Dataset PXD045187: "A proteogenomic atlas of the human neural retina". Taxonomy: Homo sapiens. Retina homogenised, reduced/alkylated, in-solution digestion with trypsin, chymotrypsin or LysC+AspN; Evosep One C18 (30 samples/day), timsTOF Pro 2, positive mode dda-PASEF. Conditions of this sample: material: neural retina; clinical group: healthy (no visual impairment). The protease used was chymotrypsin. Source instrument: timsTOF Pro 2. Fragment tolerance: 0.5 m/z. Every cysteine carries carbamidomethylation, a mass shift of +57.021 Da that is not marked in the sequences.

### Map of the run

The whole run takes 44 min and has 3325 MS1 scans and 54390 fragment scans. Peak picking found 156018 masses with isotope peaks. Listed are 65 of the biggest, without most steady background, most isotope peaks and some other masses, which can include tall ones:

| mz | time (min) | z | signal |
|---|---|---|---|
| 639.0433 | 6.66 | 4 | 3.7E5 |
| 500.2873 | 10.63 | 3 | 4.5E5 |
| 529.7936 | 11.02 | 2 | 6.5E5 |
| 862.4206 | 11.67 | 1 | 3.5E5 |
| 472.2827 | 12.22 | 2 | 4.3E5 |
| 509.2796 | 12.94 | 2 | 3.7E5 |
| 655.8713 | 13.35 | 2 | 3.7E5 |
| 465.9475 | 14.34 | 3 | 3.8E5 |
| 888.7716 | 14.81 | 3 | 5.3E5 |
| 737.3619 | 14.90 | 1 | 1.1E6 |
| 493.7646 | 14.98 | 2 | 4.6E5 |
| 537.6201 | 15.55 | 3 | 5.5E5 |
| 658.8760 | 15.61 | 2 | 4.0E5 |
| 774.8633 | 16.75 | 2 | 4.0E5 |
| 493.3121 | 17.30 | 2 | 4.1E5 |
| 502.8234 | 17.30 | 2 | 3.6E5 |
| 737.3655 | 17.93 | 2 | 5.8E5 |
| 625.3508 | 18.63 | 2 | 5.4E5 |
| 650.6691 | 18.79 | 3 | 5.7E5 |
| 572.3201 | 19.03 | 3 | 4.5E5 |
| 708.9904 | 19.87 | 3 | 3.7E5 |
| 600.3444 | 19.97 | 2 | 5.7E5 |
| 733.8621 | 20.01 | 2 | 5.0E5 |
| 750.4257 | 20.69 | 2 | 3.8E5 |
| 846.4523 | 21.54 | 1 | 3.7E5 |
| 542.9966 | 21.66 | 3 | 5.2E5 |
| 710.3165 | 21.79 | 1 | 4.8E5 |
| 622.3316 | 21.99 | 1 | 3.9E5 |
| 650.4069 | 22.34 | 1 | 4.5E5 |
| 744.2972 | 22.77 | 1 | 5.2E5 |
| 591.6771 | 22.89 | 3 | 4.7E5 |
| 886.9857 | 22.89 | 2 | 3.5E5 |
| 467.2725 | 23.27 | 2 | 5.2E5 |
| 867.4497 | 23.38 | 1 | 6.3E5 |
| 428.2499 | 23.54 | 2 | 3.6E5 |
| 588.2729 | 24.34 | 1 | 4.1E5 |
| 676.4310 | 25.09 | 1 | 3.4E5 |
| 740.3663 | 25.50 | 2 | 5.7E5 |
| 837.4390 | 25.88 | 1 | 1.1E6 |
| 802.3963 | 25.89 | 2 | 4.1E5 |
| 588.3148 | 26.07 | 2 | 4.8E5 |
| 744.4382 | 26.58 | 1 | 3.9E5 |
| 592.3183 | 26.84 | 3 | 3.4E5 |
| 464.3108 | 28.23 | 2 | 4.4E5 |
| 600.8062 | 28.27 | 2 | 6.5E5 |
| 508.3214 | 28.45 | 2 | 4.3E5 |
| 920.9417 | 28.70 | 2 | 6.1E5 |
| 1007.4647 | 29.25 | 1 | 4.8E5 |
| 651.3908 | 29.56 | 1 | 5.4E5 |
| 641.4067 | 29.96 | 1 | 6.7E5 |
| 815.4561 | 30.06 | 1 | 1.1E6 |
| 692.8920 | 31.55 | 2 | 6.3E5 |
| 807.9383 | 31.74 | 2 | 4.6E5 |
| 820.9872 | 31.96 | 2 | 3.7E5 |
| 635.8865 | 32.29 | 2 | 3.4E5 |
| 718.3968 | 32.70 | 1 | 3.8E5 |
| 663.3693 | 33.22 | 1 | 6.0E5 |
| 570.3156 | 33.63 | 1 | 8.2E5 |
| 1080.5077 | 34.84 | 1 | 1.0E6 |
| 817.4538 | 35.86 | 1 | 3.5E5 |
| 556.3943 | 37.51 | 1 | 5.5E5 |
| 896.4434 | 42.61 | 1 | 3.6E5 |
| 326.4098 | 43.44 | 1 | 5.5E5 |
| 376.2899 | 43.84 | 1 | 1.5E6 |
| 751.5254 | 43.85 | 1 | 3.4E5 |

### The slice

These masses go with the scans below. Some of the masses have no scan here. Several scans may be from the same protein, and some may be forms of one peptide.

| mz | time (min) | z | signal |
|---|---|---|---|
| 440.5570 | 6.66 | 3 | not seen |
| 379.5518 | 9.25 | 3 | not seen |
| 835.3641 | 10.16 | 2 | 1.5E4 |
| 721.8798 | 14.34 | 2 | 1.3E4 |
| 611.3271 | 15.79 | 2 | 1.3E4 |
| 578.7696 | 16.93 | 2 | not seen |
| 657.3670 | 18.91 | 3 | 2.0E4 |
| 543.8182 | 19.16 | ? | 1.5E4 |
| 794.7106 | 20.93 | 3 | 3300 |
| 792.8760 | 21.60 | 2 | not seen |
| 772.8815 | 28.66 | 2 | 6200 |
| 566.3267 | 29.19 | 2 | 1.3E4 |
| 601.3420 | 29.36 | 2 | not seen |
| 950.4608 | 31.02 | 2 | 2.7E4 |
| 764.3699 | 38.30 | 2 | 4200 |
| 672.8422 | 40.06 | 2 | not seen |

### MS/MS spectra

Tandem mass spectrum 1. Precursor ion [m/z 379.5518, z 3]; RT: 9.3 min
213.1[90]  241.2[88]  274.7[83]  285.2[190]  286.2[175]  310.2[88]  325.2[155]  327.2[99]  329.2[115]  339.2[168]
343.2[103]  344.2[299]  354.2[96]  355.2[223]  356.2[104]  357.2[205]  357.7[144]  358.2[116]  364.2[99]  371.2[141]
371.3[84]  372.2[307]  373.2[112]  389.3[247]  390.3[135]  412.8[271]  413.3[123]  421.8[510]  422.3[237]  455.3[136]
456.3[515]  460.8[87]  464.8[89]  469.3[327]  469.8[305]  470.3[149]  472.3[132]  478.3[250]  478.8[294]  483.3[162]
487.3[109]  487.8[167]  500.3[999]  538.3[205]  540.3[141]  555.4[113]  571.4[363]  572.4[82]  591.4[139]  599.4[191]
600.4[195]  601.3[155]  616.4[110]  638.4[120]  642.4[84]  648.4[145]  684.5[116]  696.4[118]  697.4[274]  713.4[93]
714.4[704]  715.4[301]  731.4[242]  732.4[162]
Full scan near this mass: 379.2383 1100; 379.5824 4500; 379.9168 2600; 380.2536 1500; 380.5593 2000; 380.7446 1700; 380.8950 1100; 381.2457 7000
Ions assigned: b4+ at 500.3 | b6+ at 714.4 | b7++ at 421.8 | b8-H2O++ at 469.3 | b3+ at 372.2 | b6+ 13C at 715.4 | a3+ at 344.2 | b8++ at 478.3 | b3-NH3+ at 355.2 | y4+ at 538.3 | b5+ at 599.4 | b2+ at 285.2 | b6++ at 357.7 | b3+ 13C at 373.2 | b3-H2O+ at 354.2
Best candidate: RQSKVDKLY [0.99]
Source protein: Spectrin beta chain, non-erythrocytic 1 (SPTBN1, Q01082)

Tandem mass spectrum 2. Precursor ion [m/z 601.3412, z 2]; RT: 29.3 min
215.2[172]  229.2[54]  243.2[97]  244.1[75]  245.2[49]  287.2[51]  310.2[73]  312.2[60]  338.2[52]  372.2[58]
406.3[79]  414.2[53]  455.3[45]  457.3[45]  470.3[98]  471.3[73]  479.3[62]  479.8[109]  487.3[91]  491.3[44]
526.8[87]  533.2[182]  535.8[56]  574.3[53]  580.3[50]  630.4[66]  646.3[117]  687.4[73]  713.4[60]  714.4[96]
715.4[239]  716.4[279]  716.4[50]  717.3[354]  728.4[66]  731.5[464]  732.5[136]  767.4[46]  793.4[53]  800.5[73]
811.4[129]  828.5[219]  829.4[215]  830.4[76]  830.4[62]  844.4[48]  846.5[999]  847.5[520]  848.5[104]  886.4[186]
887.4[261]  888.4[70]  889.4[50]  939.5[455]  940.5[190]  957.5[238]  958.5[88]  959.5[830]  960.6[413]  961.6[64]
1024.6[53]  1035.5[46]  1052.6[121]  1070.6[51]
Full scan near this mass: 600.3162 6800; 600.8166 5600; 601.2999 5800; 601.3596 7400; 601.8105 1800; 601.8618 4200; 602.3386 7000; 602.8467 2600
Ions assigned: y7+ at 846.5 | y8+ at 959.5 | y7+ 13C at 847.5 | y6+ at 731.5 | b8-H2O+ at 939.5 | y8+ 13C at 960.6 | b8+ at 957.5 | y7-H2O+ at 828.5 | a2+ at 215.2 | y6+ 13C at 732.5 | b7-H2O+ at 811.4 | b9-H2O+ at 1052.6 | b2+ at 243.2 | y6-NH3+ at 714.4 | b8+ 13C at 958.5 | y5+ at 630.4 | b6+ at 728.4 | y6-H2O+ at 713.4 | b3-H2O+ at 338.2 | b9+ at 1070.6 | y2+ at 245.2 | y4-NH3+ at 457.3
Best candidate: ELIDTRTQIL [0.99]
Source protein: Spectrin beta chain, non-erythrocytic 1 (SPTBN1, Q01082)

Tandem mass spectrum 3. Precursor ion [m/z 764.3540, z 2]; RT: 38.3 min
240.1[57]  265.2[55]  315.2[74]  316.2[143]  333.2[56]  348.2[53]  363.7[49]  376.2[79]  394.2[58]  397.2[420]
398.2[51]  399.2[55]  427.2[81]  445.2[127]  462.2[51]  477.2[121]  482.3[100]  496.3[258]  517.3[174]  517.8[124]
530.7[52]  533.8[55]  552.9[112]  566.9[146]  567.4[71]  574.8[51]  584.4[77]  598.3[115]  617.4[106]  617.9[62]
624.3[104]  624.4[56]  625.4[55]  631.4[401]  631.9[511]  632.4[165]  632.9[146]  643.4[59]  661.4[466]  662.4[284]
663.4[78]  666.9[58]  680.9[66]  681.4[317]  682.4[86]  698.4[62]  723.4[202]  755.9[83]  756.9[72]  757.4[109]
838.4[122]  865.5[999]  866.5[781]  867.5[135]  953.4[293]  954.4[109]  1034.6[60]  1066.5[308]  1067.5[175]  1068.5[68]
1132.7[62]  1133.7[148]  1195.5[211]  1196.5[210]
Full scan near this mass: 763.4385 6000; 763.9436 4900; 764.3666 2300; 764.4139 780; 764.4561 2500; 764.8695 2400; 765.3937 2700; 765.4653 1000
Ions assigned: b9+ at 1066.5 | b8+ at 953.4 | b10+ at 1195.5 | b6+ at 723.4 | b9+ 13C at 1067.5 | y2-NH3+ at 316.2 | y3-NH3+ at 445.2 | b7+ at 838.4 | b4-H2O+ at 477.2 | b10++ at 598.3 | b8+ 13C at 954.4 | b5+ at 624.3 | y2-H2O+ at 315.2 | y2+ at 333.2 | b9++ at 533.8 | y3+ at 462.2
Best candidate: [Gln->pyro-Glu]-QLNREVDDLEQW [0.99]
Source protein: Spectrin beta chain, non-erythrocytic 1 (SPTBN1, Q01082)

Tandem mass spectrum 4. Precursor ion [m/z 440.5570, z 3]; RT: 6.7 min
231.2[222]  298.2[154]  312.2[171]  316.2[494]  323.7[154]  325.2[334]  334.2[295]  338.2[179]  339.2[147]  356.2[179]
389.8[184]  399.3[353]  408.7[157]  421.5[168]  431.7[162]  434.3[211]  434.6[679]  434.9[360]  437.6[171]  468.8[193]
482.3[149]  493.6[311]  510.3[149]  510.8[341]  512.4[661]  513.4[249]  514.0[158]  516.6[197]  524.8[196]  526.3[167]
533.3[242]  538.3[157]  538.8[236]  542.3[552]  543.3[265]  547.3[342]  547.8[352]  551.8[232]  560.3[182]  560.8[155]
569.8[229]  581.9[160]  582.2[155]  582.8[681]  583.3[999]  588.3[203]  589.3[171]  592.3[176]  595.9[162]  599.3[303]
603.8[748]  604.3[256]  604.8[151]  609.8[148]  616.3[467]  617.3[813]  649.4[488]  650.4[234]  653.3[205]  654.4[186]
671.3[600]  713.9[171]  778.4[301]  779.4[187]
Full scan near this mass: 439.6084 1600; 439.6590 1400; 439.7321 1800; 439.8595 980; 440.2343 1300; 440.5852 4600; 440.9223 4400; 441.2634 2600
Ions assigned: y9++ at 603.8 | b9++ at 582.8 | precursor-H2O+++ at 434.6 | b4+ at 512.4 | y5+ at 671.3 | y4+ at 542.3 | b5+ at 649.4 | b5++ at 325.2 | b6+ at 778.4 | y4+ 13C at 543.3 | b4+ 13C at 513.4 | b5+ 13C at 650.4 | y7++ at 468.8 | b6+ 13C at 779.4 | b6++ at 389.8 | y3-H2O+ at 338.2 | y3+ at 356.2
Best candidate: LNRKHEWEAH [0.99]
Source protein: Spectrin beta chain, non-erythrocytic 1 (SPTBN1, Q01082)

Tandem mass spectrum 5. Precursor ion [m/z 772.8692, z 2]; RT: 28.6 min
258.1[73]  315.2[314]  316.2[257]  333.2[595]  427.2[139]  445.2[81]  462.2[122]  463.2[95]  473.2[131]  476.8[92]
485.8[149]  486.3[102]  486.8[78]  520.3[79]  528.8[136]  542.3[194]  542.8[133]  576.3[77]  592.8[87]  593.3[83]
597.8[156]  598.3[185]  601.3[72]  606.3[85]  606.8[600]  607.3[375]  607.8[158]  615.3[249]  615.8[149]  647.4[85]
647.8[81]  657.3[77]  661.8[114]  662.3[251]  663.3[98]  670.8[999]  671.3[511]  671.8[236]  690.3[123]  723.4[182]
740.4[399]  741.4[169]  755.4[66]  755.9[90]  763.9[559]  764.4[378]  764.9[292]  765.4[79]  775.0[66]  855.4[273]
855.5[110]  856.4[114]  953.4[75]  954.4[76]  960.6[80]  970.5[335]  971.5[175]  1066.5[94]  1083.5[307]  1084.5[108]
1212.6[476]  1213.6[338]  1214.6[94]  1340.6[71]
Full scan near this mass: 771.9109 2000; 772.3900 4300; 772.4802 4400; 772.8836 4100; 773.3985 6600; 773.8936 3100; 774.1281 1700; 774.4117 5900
Relative to scan 3, the neutral mass is about 17.03 Da heavier. The peaks in common include scan 3's y2+ and y3+. Moved by the same mass, divided by the ion's charge: scan 3's b6+ to 740.4, b7+ to 855.4, b8+ to 970.5, b9+ to 1083.5, b9++ to 542.3.
Ions assigned: b11++ at 670.8 | b10++ at 606.8 | y2+ at 333.2 | precursor-H2O++ at 763.9 | b10+ at 1212.6 | b6+ at 740.4 | b10+ 13C at 1213.6 | b8+ at 970.5 | y2-H2O+ at 315.2 | b9+ at 1083.5 | b7+ at 855.4 | b9++ at 542.3 | b6-NH3+ at 723.4 | b8+ 13C at 971.5 | b6+ 13C at 741.4 | b8++ at 485.8 | y5+ at 690.3 | y3+ at 462.2 | b9+ 13C at 1084.5 | b9-NH3+ at 1066.5 | y3-NH3+ at 445.2 | b8-NH3+ at 953.4 | b11+ at 1340.6
Best candidate: QLNREVDDLEQW [0.99]
Source protein: Spectrin beta chain, non-erythrocytic 1 (SPTBN1, Q01082)

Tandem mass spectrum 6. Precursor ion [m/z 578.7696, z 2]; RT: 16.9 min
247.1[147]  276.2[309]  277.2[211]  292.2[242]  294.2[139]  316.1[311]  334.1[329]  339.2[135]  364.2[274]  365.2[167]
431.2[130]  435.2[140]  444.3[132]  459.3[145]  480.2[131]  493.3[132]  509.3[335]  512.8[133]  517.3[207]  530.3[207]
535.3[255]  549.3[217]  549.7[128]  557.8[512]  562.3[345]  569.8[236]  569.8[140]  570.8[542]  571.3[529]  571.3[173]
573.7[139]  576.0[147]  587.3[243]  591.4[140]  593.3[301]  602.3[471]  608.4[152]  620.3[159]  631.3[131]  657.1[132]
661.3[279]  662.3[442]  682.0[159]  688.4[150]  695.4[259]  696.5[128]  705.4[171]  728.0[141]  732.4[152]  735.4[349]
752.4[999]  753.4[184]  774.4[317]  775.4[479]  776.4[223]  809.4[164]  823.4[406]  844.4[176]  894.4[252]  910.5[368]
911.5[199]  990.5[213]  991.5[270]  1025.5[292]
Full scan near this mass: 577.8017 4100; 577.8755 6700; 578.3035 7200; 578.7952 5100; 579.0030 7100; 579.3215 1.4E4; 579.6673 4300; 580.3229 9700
Ions assigned: y7+ at 752.4 | y8+ at 823.4 | y9+ at 910.5 | b8+ at 735.4 | y4+ at 509.3 | b3+ at 334.1 | b3-H2O+ at 316.1 | y2-H2O+ at 276.2 | y10+ at 1025.5 | b10+ at 991.5 | y6+ at 695.4 | precursor-H2O++ at 569.8 | b6+ at 549.3 | y9+ 13C at 911.5 | y7+ 13C at 753.4 | a7+ at 620.3 | y5+ at 608.4 | b2+ at 247.1 | y5-NH3+ at 591.4 | y2+ at 294.2 | b5-H2O+ at 444.3 | y6+ 13C at 696.5
Best candidate: MDSAGSVSKQF [0.99]
Source protein: Erlin-2 (ERLIN2, O94905)

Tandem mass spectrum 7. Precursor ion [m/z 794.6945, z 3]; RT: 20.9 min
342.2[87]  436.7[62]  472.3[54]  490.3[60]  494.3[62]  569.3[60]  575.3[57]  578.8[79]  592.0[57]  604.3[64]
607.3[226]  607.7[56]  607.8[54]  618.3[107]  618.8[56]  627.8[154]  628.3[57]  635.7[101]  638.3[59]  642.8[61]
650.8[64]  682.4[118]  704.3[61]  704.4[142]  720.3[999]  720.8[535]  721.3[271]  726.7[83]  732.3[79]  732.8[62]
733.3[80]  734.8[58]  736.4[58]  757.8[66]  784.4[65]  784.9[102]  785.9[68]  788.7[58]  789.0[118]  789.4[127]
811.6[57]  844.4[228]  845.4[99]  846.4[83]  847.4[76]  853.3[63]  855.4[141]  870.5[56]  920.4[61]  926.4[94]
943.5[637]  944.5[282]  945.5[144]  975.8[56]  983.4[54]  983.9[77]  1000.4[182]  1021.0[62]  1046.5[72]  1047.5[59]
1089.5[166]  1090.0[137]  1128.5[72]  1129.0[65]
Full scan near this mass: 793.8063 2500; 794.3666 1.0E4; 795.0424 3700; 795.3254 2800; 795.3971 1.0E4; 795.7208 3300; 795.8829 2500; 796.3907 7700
Ions assigned: y12++ at 720.3 | b8+ at 943.5 | b8+ 13C at 944.5 | b7+ at 844.4 | y10++ at 607.3 | y7+ at 1000.4 | b19++ at 1089.5 | y15++ at 855.4 | precursor-H2O+++ at 789.0 | b7+ 13C at 845.4 | b8-NH3+ at 926.4 | y2+ at 342.2 | b19+++ at 726.7 | y6-H2O+ at 853.3 | b18++ at 1021.0
Best candidate: KCQQEGLVPEGGVEEERDHW [0.99]
Source protein: F-box only protein 2 (FBXO2, Q9UK22)

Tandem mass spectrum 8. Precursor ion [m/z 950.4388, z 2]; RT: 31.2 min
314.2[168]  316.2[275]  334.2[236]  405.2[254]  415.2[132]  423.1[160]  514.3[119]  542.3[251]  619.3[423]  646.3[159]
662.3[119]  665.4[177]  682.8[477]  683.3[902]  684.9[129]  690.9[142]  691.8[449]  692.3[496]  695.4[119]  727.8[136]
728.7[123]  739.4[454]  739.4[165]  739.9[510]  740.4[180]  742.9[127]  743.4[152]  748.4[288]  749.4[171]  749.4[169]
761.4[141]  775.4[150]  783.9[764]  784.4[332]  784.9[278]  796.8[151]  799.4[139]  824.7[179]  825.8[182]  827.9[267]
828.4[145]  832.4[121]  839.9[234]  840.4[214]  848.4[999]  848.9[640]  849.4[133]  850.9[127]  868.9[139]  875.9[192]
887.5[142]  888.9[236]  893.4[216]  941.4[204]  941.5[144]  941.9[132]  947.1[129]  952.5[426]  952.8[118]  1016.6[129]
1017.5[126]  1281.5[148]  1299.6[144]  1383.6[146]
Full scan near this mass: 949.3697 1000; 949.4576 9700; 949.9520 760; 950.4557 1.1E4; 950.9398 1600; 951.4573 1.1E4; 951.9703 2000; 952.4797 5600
Ions assigned: b17++ or y16-H2O++ at 848.4 | b16++ or y15-H2O++ at 783.9 | b14++ at 691.8 | y5+ at 619.3 | b3+ at 316.2 | y3+ at 405.2 | b5+ at 542.3 | y2+ at 334.2 | precursor-H2O++ at 941.4 | b7+ at 743.4 | b13+ at 1281.5 | y7+ at 761.4 | a5+ at 514.3
Best candidate: ADELINSGHSDAATIAEW [0.99]
Source protein: Spectrin beta chain, non-erythrocytic 1 (SPTBN1, Q01082)

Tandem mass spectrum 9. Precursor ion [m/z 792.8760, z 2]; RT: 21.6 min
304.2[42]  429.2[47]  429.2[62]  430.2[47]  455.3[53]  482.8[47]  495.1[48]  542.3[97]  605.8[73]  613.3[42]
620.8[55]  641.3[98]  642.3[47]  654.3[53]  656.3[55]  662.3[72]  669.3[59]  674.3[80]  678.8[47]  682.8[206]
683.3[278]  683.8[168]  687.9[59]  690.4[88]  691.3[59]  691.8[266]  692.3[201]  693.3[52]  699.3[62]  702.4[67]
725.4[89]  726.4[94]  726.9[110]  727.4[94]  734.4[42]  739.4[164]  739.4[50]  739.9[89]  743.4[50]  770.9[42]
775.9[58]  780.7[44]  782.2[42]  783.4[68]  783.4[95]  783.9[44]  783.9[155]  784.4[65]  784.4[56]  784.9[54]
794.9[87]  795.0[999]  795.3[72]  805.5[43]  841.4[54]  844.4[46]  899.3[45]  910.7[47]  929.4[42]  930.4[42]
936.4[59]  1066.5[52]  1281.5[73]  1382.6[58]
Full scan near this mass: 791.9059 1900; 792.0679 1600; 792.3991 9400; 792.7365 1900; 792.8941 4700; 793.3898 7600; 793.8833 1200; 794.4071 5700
Compared with scan 8, this peptide measures about 315.13 Da lighter. Recurring here: that scan's b5+, b7+, b13+ and b14++. Moved by the same mass: that scan's y5+ to 304.2 (y3+ here).
Ions assigned: b14++ at 691.8 | precursor-H2O++ at 783.9 | b13++ at 641.3 | b5+ at 542.3 | b8-NH3+ at 783.4 | b7-NH3+ at 726.4 | b7-H2O+ at 725.4 | b13+ at 1281.5 | b4+ at 429.2 | b14+ at 1382.6 | b6+ at 656.3 | b7+ at 743.4 | y3+ at 304.2 | y10+ at 929.4
Best candidate: ADELINSGHSDAATIA [0.90]
Source protein: Spectrin beta chain, non-erythrocytic 1 (SPTBN1, Q01082)

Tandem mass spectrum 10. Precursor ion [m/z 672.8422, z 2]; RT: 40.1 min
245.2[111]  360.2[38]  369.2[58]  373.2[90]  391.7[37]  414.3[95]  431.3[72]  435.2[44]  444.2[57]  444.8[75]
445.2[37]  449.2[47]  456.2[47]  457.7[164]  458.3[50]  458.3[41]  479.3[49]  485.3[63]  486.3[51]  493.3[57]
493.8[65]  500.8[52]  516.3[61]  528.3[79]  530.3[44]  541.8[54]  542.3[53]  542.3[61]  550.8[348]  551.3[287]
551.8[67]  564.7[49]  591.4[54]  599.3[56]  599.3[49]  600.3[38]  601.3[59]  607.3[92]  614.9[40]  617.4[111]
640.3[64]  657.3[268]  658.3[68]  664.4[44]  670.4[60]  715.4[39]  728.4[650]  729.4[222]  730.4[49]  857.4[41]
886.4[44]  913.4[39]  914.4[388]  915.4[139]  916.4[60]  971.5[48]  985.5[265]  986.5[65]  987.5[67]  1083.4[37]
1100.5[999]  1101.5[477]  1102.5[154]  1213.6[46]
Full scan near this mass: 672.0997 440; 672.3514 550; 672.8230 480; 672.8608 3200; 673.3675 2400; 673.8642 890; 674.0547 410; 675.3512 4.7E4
Ions assigned: b10+ at 1100.5 | b7+ at 728.4 | b8+ at 914.4 | b10++ at 550.8 | b6+ at 657.3 | b9+ at 985.5 | b7+ 13C at 729.4 | b8++ at 457.7 | b8+ 13C at 915.4 | y2+ at 245.2 | y5+ at 617.4 | b4+ at 414.3 | b11++ at 607.3 | b5+ at 528.3 | y4+ at 431.3 | b6+ 13C at 658.3 | b9+ 13C at 986.5 | b6-NH3+ at 640.3 | y6-H2O+ at 670.4 | y5-H2O+ at 599.3 | b11+ at 1213.6 | a8+ at 886.4 | y8-H2O+ at 913.4 | y3+ at 360.2 | b10-NH3+ at 1083.4
Best candidate: KDGLNEAWADLL [0.99]
Source protein: Spectrin beta chain, non-erythrocytic 1 (SPTBN1, Q01082)

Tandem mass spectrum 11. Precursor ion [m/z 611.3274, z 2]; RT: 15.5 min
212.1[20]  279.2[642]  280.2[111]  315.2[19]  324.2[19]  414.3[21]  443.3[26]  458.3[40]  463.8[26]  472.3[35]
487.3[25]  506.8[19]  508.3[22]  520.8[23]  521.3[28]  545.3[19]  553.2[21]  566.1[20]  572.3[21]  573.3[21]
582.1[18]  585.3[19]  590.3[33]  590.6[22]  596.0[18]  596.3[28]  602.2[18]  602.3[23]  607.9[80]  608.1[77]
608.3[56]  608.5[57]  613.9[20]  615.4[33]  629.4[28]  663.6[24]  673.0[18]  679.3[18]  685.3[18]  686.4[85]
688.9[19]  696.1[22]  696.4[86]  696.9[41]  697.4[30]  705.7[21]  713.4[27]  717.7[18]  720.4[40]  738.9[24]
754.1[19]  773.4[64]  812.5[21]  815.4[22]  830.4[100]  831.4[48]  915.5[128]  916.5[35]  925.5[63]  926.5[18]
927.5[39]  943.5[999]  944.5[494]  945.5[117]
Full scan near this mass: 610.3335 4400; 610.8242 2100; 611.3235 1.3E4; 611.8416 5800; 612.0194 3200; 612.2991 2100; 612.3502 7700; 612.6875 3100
Ions assigned: b10+ at 943.5 | y2+ at 279.2 | b10+ 13C at 944.5 | a10+ at 915.5 | b9+ at 830.4 | b7+ at 686.4 | b8+ at 773.4 | b10-H2O+ at 925.5 | b9+ 13C at 831.4 | b6+ at 615.4 | b4+ at 443.3 | b9-H2O+ at 812.5
Best candidate: KDAKTAASGIPY [0.99]
Source protein: Spectrin beta chain, non-erythrocytic 1 (SPTBN1, Q01082)

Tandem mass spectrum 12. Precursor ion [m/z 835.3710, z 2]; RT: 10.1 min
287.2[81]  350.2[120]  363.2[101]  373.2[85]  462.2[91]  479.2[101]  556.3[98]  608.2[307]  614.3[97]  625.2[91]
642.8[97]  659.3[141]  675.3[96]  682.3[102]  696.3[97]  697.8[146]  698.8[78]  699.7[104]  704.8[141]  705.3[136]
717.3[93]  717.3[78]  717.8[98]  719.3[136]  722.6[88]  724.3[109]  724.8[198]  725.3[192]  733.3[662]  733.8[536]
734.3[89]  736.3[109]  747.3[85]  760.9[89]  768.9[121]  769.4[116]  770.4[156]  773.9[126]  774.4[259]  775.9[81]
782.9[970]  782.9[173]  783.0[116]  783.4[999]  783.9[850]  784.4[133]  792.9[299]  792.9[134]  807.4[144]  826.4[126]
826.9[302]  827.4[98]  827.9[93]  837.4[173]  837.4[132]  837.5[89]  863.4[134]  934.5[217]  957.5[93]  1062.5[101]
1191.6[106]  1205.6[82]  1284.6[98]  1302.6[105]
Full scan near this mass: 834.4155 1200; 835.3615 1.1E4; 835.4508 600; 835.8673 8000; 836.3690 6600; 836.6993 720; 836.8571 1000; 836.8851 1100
Ions assigned: b14++ at 782.9 | b13++ at 733.3 | b5+ at 608.2 | precursor-H2O++ at 826.9 | y9+ at 934.5 | b7+ at 807.4 | b6-NH3+ at 719.3 | y8+ at 863.4 | b3+ at 350.2 | b6+ at 736.3 | y11+ at 1191.6 | y12-H2O+ at 1302.6 | y4+ at 363.2 | b4+ at 479.2 | y10+ at 1062.5 | y7-H2O+ at 717.3
Best candidate: MMSEEKAKDEQSAVS [0.99]
Source protein: Spectrin beta chain, non-erythrocytic 1 (SPTBN1, Q01082)

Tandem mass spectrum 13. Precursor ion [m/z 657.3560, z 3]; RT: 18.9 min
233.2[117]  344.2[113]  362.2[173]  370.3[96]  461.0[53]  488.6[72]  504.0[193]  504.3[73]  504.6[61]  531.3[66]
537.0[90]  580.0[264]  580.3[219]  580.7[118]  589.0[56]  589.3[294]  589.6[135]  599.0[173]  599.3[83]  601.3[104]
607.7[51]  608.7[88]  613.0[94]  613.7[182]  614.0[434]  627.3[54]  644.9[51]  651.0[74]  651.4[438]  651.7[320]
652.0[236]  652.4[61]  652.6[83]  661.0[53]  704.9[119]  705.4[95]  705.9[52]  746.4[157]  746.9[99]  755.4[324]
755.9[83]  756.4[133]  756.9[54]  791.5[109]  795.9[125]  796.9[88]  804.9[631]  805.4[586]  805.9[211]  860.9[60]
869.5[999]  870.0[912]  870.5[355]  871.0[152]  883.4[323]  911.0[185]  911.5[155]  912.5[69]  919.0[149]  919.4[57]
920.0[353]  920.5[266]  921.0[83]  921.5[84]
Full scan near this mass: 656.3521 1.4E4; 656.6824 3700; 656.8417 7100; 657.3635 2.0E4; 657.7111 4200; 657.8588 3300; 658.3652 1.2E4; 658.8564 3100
Ions assigned: b15++ at 869.5 | b14++ at 804.9 | precursor-H2O+++ at 651.4 | b16+++ at 614.0 | b16++ at 920.0 | b13++ at 755.4 | y3+ at 362.2 | b13-H2O++ at 746.4 | b14-H2O++ at 795.9 | b12++ at 704.9 | y2+ at 233.2 | y3-H2O+ at 344.2 | b3+ at 370.3 | y8+ at 919.4
Best candidate: KKLPEELGRDQNTVETL [0.99]
Source protein: Spectrin beta chain, non-erythrocytic 1 (SPTBN1, Q01082)

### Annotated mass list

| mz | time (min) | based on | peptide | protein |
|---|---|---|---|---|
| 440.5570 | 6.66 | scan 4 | LNRKHEWEAH | SPTBN1 |
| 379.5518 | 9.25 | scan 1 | RQSKVDKLY | SPTBN1 |
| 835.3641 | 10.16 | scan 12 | MMSEEKAKDEQSAVS | SPTBN1 |
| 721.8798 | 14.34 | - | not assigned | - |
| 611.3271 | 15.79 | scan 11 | KDAKTAASGIPY | SPTBN1 |
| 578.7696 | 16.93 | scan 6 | MDSAGSVSKQF | ERLIN2 |
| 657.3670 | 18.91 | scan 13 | KKLPEELGRDQNTVETL | SPTBN1 |
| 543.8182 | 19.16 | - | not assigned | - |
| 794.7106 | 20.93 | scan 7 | KCQQEGLVPEGGVEEERDHW | FBXO2 |
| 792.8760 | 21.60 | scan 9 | ADELINSGHSDAATIA | SPTBN1 |
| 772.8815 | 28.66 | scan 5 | QLNREVDDLEQW | SPTBN1 |
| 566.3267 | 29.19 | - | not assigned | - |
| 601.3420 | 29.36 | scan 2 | ELIDTRTQIL | SPTBN1 |
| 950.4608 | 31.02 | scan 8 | ADELINSGHSDAATIAEW | SPTBN1 |
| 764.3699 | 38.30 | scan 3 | [Gln->pyro-Glu]-QLNREVDDLEQW | SPTBN1 |
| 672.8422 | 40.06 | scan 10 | KDGLNEAWADLL | SPTBN1 |

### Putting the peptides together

- Scans 1, 2, 3, 4, 5, 8, 9, 10, 11, 12 and 13: 10 peptides of Spectrin beta chain, non-erythrocytic 1 (SPTBN1, Q01082). These scans cover residues 1615-1629, 1672-1680, 1702-1713, 1762-1801, 1826-1842, 2204-2213 and 2238-2249 of its 2364 residues.